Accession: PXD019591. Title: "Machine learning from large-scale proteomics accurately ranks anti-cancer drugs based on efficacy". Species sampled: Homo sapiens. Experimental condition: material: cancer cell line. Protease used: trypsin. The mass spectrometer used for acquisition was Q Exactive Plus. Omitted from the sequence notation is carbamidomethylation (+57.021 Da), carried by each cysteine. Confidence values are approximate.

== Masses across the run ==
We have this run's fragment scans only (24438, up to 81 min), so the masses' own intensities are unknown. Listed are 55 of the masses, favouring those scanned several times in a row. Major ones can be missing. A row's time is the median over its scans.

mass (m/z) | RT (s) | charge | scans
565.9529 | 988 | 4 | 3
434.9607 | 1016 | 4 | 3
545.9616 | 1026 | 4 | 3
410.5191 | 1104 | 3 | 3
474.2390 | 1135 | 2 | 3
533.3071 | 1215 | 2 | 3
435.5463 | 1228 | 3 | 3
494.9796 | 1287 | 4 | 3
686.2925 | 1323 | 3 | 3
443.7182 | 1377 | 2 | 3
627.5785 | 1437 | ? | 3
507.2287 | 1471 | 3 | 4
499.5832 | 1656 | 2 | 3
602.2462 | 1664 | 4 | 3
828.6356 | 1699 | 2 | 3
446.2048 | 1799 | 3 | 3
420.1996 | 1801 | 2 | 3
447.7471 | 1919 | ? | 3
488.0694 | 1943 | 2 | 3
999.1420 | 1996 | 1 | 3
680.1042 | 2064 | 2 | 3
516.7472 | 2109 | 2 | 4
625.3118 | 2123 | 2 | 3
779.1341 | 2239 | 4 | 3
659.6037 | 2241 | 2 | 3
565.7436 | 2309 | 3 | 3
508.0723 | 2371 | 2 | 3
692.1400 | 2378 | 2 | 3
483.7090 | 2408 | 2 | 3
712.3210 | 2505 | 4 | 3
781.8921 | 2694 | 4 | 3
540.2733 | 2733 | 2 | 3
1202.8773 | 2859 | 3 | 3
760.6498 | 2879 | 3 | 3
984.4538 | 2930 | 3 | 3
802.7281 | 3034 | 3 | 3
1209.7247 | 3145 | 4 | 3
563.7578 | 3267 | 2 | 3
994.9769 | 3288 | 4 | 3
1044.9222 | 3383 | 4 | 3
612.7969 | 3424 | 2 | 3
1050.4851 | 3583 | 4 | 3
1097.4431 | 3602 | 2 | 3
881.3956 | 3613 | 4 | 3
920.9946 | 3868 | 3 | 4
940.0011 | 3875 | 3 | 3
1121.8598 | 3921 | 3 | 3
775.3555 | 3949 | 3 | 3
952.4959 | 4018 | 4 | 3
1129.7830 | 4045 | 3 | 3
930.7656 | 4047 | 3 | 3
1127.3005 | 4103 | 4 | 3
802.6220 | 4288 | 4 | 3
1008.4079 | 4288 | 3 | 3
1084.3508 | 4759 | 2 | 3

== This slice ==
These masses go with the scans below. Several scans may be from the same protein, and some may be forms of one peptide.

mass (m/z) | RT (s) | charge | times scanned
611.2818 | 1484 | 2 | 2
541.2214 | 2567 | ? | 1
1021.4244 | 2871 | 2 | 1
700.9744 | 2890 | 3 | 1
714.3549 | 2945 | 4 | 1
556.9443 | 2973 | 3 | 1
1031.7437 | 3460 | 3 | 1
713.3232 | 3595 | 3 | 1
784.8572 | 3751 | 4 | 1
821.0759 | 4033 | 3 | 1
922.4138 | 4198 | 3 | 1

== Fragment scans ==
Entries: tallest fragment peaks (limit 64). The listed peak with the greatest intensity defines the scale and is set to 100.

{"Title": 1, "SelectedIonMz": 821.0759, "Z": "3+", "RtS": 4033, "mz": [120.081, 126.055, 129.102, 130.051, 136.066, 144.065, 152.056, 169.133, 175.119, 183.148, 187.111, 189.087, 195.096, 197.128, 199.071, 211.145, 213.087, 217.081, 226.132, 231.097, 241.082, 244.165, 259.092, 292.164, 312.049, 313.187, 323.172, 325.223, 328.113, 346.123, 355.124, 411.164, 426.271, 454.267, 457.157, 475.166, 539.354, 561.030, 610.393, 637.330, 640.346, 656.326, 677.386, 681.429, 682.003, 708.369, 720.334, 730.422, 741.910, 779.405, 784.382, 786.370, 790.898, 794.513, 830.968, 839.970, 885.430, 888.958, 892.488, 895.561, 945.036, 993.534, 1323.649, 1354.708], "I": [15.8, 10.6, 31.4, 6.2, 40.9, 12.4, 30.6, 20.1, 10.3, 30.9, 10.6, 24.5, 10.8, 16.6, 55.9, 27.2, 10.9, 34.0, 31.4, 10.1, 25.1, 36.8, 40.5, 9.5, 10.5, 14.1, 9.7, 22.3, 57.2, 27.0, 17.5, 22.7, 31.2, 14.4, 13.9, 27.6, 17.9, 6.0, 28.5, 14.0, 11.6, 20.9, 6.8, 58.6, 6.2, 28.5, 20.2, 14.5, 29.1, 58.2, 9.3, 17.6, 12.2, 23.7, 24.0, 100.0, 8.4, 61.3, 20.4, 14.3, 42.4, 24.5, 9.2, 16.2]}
Assigned peaks:
  244.165 y2
  411.164 y3
  637.330 y5
  708.369 y6
  779.405 y7
  892.488 y8
  993.534 y9
  1323.649 y12
  790.898 y14++
  888.958 y16++
  217.081 b2
  346.123 b3
  475.166 b4
  129.102 y1-H2O
  313.187 y3-H3PO4
  426.271 y4-H3PO4
  539.354 y5-H3PO4
  610.393 y6-H3PO4
  681.429 y7-H3PO4
  794.513 y8-H3PO4
  895.561 y9-H3PO4
  1354.708 y13-H3PO4
  741.910 y14-H3PO4++
  839.970 y16-H3PO4++
  945.036 y18-H3PO4++
  199.071 b2-H2O
  328.113 b3-H2O
  457.157 b4-H2O
  189.087 a2
  169.133 int(PV-CO)
  183.148 int(PL-CO)
  197.128 int(PV)
  211.145 int(PL)
  213.087 int(TE-H2O)
  231.097 int(TE)
  241.082 int(EE-H2O)
  259.092 int(EE)
  325.223 int(PVK)
  454.267 int(PVKE)
  656.326 int(PVKESD)
Proposed peptide: DTEEPLPVKESDQTLAALLS[+79.9663]PK, 99%

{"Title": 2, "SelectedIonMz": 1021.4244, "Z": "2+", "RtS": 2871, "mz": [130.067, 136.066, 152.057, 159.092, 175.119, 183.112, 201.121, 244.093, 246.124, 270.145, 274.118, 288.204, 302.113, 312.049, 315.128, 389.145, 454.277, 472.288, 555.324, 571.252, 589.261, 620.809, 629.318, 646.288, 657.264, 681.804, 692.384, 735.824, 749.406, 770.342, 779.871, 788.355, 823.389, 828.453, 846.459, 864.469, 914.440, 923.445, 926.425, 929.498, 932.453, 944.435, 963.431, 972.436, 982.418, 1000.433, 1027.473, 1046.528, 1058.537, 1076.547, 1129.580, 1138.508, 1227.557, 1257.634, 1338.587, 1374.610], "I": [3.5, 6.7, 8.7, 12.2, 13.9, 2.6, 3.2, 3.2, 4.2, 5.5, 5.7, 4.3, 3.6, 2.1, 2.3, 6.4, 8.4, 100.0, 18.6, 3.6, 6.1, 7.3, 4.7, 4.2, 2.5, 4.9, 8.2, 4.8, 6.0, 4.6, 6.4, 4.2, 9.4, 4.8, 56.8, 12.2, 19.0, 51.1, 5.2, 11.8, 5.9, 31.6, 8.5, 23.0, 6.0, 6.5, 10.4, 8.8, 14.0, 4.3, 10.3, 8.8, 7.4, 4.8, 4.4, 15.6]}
Assigned peaks:
  175.119 y1
  288.204 y2
  472.288 y4
  944.435 y8
  201.121 b2
  589.261 b5
  788.355 b7
  454.277 y4-H2O
  555.324 y5-H3PO4
  692.384 y6-H3PO4
  749.406 y7-H3PO4
  846.459 y8-H3PO4
  926.425 y8-H2O
  1027.473 y9-H3PO4
  1227.557 y11-H3PO4
  735.824 y13-H3PO4++
  183.112 b2-H2O
  270.145 b3-H2O
  571.252 b5-H2O
  770.342 b7-H2O
  1000.433 b9-H3PO4
  646.288 b12-H3PO4++
  972.436 prec-H3PO4++
  244.093 int(DQ)
  246.124 int(SW-CO)
  274.118 int(SW)
  302.113 int(WD)
  315.128 int(DQA)
  389.145 int(SWD)
  159.092 imm(W)
Proposed peptide: LSSWDQAET[+79.9663]PGHT[+79.9663]PSLR, 95%

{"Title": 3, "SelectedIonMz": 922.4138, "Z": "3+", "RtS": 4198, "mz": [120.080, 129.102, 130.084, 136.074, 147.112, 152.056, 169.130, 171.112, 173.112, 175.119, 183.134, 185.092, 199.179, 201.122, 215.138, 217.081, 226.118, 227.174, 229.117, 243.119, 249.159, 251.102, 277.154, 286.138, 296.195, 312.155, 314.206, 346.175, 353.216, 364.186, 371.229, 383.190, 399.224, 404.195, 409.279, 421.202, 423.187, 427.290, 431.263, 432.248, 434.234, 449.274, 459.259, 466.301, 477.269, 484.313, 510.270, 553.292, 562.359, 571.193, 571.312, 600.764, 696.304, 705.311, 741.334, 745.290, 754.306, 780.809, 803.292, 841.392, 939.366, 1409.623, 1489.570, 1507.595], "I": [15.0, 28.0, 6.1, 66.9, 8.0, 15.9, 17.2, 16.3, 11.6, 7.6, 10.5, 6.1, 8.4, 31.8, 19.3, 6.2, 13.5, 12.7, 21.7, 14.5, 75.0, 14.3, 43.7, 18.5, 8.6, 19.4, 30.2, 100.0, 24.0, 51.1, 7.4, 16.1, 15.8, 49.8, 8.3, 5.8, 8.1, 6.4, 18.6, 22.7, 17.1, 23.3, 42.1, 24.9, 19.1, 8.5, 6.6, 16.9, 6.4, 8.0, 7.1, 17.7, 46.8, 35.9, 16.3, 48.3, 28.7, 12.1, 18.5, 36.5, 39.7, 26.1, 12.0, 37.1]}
Assigned peaks:
  147.112 y1
  404.195 y3
  571.193 y4
  939.366 y7
  803.292 y13++
  277.154 b2
  364.186 b3
  477.269 b4
  129.102 y1-H2O
  130.084 y1-NH3
  841.392 y7-H3PO4
  421.202 y7-H3PO4++
  1507.595 y13-H3PO4
  754.306 y13-H3PO4++
  346.175 b3-H2O
  459.259 b4-H2O
  249.159 a2
  449.274 a4
  171.112 int(LG)
  185.092 int(PS)
  199.179 int(LL-CO)
  201.122 int(SL)
  215.138 int(LT)
  227.174 int(LL)
  229.117 int(ID)
  251.102 int(YS)
  286.138 int(GID)
  296.195 int(SLL-H2O)
  314.206 int(SLL)
  371.229 int(SLLG)
  399.224 int(LGID)
  136.074 imm(Y)
Proposed peptide: LYSLLGIDLTAPSNNSS[+79.9663]PRDS[+79.9663]PCK, 85%

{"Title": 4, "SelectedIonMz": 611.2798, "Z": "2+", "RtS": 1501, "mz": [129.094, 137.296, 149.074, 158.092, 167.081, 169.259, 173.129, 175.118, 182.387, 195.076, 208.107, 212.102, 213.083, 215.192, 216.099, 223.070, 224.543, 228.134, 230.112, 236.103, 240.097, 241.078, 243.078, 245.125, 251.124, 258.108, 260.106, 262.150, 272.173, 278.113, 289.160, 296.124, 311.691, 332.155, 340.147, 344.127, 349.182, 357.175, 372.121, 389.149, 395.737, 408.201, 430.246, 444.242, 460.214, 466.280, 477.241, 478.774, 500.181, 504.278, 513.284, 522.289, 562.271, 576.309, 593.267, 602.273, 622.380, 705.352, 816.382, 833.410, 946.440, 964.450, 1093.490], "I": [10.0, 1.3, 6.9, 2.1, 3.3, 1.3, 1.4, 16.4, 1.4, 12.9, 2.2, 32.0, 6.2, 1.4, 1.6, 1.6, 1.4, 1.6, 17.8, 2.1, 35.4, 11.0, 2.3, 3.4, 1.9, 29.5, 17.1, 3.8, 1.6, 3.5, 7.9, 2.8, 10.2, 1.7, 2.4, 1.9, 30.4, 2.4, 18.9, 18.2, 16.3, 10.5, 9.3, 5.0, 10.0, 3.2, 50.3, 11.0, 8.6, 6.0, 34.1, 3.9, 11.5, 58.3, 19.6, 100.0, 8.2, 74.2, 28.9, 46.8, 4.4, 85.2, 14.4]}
Assigned peaks:
  175.118 y1
  262.150 y2
  349.182 y3
  477.241 y4
  576.309 y5
  705.352 y6
  833.410 y7
  964.450 y8
  1093.490 y9
  258.108 b2
  389.149 b3
  158.092 y1-NH3
  245.125 y2-NH3
  332.155 y3-NH3
  460.214 y4-NH3
  816.382 y7-NH3
  408.201 y7-H2O++
  946.440 y8-H2O
  240.097 b2-H2O
  241.078 b2-NH3
  372.121 b3-NH3
  500.181 b4-NH3
  230.112 a2
  602.273 prec-H2O++
  216.099 int(QS)
  228.134 int(VQ)
  260.106 int(MQ)
  357.175 int(QEV)
Proposed peptide: QEMQEVQSSR, 99%

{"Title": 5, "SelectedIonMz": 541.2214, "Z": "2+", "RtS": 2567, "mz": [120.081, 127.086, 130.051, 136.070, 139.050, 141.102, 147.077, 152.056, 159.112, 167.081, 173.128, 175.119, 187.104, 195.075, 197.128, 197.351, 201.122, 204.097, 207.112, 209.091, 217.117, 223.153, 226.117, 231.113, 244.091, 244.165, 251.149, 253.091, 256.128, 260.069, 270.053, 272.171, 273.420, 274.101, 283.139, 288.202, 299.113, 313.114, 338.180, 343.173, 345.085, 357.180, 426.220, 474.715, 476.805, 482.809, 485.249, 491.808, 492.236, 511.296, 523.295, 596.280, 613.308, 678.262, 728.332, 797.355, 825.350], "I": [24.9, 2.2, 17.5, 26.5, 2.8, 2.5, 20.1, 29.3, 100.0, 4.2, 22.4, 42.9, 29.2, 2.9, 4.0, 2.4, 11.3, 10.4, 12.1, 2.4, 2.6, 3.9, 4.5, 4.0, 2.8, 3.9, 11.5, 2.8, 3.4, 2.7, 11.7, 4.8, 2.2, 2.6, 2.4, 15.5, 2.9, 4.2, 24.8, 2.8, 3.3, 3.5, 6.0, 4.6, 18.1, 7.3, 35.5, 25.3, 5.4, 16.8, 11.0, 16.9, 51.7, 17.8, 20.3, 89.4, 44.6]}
Assigned peaks:
  175.119 y1
  338.180 y2
  485.249 y3
  613.308 y4
  728.332 y5
  187.104 b2
  596.280 y4-NH3
  797.355 y6-H3PO4
  256.128 b3-H3PO4
  159.112 a2
  492.236 prec-H3PO4++
  244.091 int(DQ)
  120.081 imm(F)
Proposed peptide: SVS[+79.9663]DQFYR, 98%

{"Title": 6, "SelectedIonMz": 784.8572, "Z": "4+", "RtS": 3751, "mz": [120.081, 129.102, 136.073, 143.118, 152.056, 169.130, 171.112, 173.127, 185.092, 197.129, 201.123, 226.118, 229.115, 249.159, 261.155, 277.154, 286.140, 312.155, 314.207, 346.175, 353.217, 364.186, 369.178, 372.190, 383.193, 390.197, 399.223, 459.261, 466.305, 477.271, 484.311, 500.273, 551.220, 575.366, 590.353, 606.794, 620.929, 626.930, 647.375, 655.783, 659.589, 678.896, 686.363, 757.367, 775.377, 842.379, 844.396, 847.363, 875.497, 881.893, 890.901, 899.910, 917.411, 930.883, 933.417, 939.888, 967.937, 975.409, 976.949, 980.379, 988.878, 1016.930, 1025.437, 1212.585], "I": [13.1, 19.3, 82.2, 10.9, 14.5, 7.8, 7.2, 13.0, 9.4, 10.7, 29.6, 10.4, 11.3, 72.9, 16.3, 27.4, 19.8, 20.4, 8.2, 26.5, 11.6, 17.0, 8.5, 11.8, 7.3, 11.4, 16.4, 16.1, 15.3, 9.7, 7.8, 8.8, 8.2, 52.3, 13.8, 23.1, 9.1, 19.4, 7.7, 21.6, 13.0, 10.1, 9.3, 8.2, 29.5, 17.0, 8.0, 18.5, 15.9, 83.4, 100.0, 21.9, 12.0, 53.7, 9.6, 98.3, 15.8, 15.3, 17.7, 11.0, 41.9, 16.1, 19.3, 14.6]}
Compared with scan 3, the neutral mass is about 371.18 Da heavier. Recurring here: that scan's b2, b3 and b4. Shifted by that mass, divided by the ion's charge: scan 3's y3 to 775.377 (y6 here), y13++ to 988.878 (y16++ here).
Assigned peaks:
  261.155 y2
  390.197 y3
  775.377 y6
  655.783 y10++
  988.878 y16++
  659.589 y16+++
  277.154 b2
  364.186 b3
  477.271 b4
  590.353 b5
  647.375 b6
  129.102 y1-H2O
  372.190 y3-H2O
  757.367 y6-H2O
  844.396 y7-H3PO4
  1212.585 y10-H3PO4
  606.794 y10-H3PO4++
  939.888 y16-H3PO4++
  975.409 y17-H3PO4++
  346.175 b3-H2O
  459.261 b4-H2O
  249.159 a2
  143.118 int(LG-CO)
  171.112 int(LG)
  173.127 int(SL-CO)
  185.092 int(PS)
  201.123 int(SL)
  286.140 int(GID)
  314.207 int(SLL)
  399.223 int(LGID)
  136.073 imm(Y)
Proposed peptide: LYSLLGIDLTAPSNNSS[+79.9663]PRDS[+79.9663]PCKENK, 80% / LYSLLGIDLTAPS[+79.9663]NNSSPRDS[+79.9663]PCKENK, 10% / LYSLLGIDLTAPSNNS[+79.9663]SPRDS[+79.9663]PCKENK, 5%

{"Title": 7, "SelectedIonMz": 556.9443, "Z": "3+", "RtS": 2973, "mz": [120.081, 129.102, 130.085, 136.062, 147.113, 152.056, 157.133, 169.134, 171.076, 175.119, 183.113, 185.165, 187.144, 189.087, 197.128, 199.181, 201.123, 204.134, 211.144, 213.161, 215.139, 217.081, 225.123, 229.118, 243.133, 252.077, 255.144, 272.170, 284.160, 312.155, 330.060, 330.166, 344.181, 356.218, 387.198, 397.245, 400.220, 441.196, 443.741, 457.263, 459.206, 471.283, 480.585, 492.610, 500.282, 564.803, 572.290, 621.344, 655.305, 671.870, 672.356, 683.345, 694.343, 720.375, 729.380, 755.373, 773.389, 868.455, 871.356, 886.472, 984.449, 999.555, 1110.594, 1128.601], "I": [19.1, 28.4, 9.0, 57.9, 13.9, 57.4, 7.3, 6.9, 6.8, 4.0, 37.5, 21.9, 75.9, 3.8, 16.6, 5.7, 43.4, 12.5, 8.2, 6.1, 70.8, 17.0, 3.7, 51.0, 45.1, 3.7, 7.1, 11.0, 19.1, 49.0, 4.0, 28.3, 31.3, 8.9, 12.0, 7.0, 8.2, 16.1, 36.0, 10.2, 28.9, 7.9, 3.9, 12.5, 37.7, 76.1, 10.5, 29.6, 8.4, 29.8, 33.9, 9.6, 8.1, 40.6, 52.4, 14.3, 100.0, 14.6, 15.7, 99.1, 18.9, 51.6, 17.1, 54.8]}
Assigned peaks:
  147.113 y1
  204.134 y2
  984.449 y8
  229.118 b2
  330.166 b3
  572.290 b5
  129.102 y1-H2O
  130.085 y1-NH3
  773.389 y7-H3PO4
  387.198 y7-H3PO4++
  886.472 y8-H3PO4
  443.741 y8-H3PO4++
  999.555 y9-H3PO4
  500.282 y9-H3PO4++
  1128.601 y10-H3PO4
  564.803 y10-H3PO4++
  621.344 y11-H3PO4++
  671.870 y12-H3PO4++
  729.380 y13-H3PO4++
  312.155 b3-H2O
  201.123 a2
  187.144 int(TI-CO)
  189.087 int(DT-CO)
  197.128 int(TI-H2O)
  215.139 int(TI)
  217.081 int(DT)
  225.123 int(IE-H2O)
  243.133 int(IE)
  344.181 int(TIE)
  356.218 int(IEI)
  457.263 int(TIEI)
  459.206 int(DTIE)
Proposed peptide: IDTIEIITDRQS[+79.9663]GK, 80% / IDTIEIIT[+79.9663]DRQSGK, 20%

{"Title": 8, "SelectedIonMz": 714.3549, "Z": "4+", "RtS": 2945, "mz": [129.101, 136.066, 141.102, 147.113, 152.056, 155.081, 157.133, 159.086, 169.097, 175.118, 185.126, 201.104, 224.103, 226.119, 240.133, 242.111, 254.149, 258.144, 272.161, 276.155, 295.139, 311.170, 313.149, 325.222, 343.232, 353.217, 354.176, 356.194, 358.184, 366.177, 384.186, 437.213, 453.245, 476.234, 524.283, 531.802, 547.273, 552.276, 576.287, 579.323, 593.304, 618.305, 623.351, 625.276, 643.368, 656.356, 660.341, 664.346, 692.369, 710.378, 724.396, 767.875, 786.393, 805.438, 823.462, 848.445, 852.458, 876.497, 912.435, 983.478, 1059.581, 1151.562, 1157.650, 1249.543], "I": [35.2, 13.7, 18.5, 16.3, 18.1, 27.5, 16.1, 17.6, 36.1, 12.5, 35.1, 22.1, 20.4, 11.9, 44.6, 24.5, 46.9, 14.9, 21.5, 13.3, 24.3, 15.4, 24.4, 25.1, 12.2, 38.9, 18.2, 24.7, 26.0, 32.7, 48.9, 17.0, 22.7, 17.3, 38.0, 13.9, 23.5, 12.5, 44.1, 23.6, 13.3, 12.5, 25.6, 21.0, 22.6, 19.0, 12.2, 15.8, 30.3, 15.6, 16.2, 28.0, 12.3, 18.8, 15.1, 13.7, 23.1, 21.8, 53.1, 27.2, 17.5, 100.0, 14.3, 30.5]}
Assigned peaks:
  147.113 y1
  276.155 y2
  476.234 y4
  547.273 y5
  618.305 y6
  358.184 y7++
  786.393 y8
  1249.543 y13
  625.276 y13++
  185.126 b2
  272.161 b3
  724.396 b9
  823.462 b10
  129.101 y1-H2O
  258.144 y2-H2O
  912.435 y10-H3PO4
  983.478 y11-H3PO4
  1151.562 y13-H3PO4
  576.287 y13-H3PO4++
  767.875 y18-H3PO4++
  254.149 b3-H2O
  353.217 b4-H2O
  876.497 b11-H2O
  157.133 a2
  141.102 int(PA-CO)
  155.081 int(PG)
  169.097 int(PA)
  224.103 int(PGS-H2O)
  226.119 int(PAG)
  240.133 int(AAP)
  242.111 int(PGS)
  311.170 int(AAPA)
  313.149 int(APGS)
  354.176 int(PAGGA)
  384.186 int(PGSAA)
  453.245 int(PAGGAV)
Proposed peptide: LASVPAGGAVAVSAAPGSAAPAAGS[+79.9663]APAAAEEK, 90%

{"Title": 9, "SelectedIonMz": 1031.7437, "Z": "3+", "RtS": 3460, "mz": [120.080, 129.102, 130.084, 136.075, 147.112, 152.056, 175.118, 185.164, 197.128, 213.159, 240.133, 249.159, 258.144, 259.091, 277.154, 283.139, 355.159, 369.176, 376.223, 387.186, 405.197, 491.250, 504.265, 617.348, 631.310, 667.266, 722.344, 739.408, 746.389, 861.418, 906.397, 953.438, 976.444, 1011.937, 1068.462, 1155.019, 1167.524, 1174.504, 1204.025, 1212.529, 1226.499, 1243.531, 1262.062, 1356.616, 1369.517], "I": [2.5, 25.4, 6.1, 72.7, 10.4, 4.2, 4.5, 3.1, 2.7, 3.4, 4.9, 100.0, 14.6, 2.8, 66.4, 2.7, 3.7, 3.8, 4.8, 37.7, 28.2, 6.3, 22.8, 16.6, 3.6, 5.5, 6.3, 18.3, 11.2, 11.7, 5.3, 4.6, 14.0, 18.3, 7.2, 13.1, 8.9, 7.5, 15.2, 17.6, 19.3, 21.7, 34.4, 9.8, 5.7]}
Assigned peaks:
  147.112 y1
  405.197 y3
  504.265 y4
  617.348 y5
  746.389 y6
  861.418 y7
  976.444 y8
  277.154 b2
  376.223 b3
  491.250 b4
  129.102 y1-H2O
  130.084 y1-NH3
  258.144 y2-H2O
  387.186 y3-H2O
  1174.504 y10-H3PO4
  631.310 b6-H3PO4
  722.344 b14-H3PO4++
  249.159 a2
  185.164 int(LV-CO)
  213.159 int(LV)
  259.091 int(EE)
  283.139 int(PNA)
  136.075 imm(Y)
Proposed peptide: YLVDGT[+79.9663]KPNAGSEEIS[+79.9663]S[+79.9663]EDDELVEEK, 45% / YLVDGTKPNAGS[+79.9663]EEIS[+79.9663]S[+79.9663]EDDELVEEK, 40%

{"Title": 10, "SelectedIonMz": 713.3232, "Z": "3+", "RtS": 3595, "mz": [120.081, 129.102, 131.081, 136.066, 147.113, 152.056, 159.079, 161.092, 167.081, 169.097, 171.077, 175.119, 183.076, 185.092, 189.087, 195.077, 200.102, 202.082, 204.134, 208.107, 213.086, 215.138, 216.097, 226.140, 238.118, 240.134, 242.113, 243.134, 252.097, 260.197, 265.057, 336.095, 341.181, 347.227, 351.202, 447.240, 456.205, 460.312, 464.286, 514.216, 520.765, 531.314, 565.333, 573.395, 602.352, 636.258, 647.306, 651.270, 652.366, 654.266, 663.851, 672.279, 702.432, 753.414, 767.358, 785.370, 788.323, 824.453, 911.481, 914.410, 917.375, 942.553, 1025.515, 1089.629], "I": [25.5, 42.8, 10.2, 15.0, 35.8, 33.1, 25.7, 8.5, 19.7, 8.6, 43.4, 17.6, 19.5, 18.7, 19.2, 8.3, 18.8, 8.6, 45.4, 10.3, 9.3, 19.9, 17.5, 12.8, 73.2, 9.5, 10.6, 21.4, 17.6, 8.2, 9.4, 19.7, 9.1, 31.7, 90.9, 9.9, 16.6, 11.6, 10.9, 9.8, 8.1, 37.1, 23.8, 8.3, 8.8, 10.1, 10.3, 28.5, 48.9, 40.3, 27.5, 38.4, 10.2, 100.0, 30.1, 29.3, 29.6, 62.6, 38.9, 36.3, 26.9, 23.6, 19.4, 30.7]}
Assigned peaks:
  147.113 y1
  204.134 y2
  351.202 y3
  464.286 y4
  565.333 y5
  652.366 y6
  753.414 y7
  824.453 y8
  911.481 y9
  1025.515 y10
  159.079 b2
  129.102 y1-H2O
  447.240 y9-H2O++
  341.181 b4-H3PO4
  456.205 b5-H3PO4
  672.279 b7-H3PO4
  785.370 b8-H3PO4
  914.410 b9-H3PO4
  131.081 a2
  161.092 int(TS-CO)
  171.077 int(TS-H2O)
  189.087 int(TS)
  202.082 int(NS)
  215.138 int(TL)
  216.097 int(TN)
  243.134 int(EI)
  120.081 imm(F)
Proposed peptide: GTLS[+79.9663]DSEIETNSATSTIFGK, 75% / GTLSDS[+79.9663]EIETNSATSTIFGK, 15% / GT[+79.9663]LSDSEIETNSATSTIFGK, 5%

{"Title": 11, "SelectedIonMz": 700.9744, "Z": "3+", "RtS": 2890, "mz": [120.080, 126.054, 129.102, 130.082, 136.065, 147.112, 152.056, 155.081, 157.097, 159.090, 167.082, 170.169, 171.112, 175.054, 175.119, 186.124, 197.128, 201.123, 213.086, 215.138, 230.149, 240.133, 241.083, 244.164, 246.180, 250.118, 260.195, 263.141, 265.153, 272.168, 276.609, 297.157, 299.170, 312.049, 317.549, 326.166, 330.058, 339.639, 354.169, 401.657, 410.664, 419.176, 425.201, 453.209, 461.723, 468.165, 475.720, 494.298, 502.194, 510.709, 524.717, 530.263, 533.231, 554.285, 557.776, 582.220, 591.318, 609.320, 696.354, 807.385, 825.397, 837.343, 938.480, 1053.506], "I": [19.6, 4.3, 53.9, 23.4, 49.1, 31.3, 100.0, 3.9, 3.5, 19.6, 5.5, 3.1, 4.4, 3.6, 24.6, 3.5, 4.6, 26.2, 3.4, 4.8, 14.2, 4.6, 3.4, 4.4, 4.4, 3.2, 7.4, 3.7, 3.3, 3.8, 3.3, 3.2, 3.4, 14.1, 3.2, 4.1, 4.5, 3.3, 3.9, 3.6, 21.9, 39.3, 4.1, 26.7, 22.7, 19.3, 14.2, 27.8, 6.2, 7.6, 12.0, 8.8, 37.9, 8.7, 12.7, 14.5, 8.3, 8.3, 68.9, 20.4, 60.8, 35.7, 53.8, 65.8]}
Assigned peaks:
  147.112 y1
  260.195 y2
  494.298 y4
  609.320 y5
  696.354 y6
  825.397 y7
  938.480 y8
  1053.506 y9
  230.149 b2
  468.165 b8++
  582.220 b10++
  129.102 y1-H2O
  807.385 y7-H2O
  299.170 b3-H3PO4
  837.343 b8-H3PO4
  419.176 b8-H3PO4++
  475.720 b9-H3PO4++
  533.231 b10-H3PO4++
  120.080 imm(F)
Proposed peptide: TKS[+79.9663]HDDGNIDLESDSFLK, 90% / T[+79.9663]KSHDDGNIDLESDSFLK, 5%

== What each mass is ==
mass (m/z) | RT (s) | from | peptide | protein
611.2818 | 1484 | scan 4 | QEMQEVQSSR | HNRNPA2B1
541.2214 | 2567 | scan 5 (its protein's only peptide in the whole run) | SVS[+79.9663]DQFYR | EIF5 (rests on one peptide)
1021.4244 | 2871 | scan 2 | LSSWDQAET[+79.9663]PGHT[+79.9663]PSLR | SF3B1
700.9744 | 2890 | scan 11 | TKS[+79.9663]HDDGNIDLESDSFLK (site uncertain) | SON
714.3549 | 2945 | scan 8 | LASVPAGGAVAVSAAPGSAAPAAGS[+79.9663]APAAAEEK | RPLP2
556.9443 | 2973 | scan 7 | IDTIEIITDRQS[+79.9663]GK (site uncertain) | HNRNPA2B1
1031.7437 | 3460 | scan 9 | YLVDGT[+79.9663]KPNAGSEEIS[+79.9663]S[+79.9663]EDDELVEEK (site uncertain) | AATF
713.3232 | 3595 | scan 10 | GTLS[+79.9663]DSEIETNSATSTIFGK (site uncertain) | MADD
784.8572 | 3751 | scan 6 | LYSLLGIDLTAPSNNSS[+79.9663]PRDS[+79.9663]PCKENK (site uncertain) | SBNO1
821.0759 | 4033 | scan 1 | DTEEPLPVKESDQTLAALLS[+79.9663]PK | SON
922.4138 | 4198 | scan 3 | LYSLLGIDLTAPSNNSS[+79.9663]PRDS[+79.9663]PCK | SBNO1

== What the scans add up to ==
- Scans 1 and 11: 2 peptides of Protein SON (SON, P18583). These scans cover residues 140-157 and 1678-1699 of its 2426 residues.
- Scans 3 and 6: 2 peptides of Protein strawberry notch homolog 1 (SBNO1, A3KN83). These scans cover residues 677-703 of its 1393 residues.
- Scans 4 and 7: 2 peptides of Heterogeneous nuclear ribonucleoproteins A2/B1 (HNRNPA2B1, P22626). These scans cover residues 138-151 and 191-200 of its 353 residues.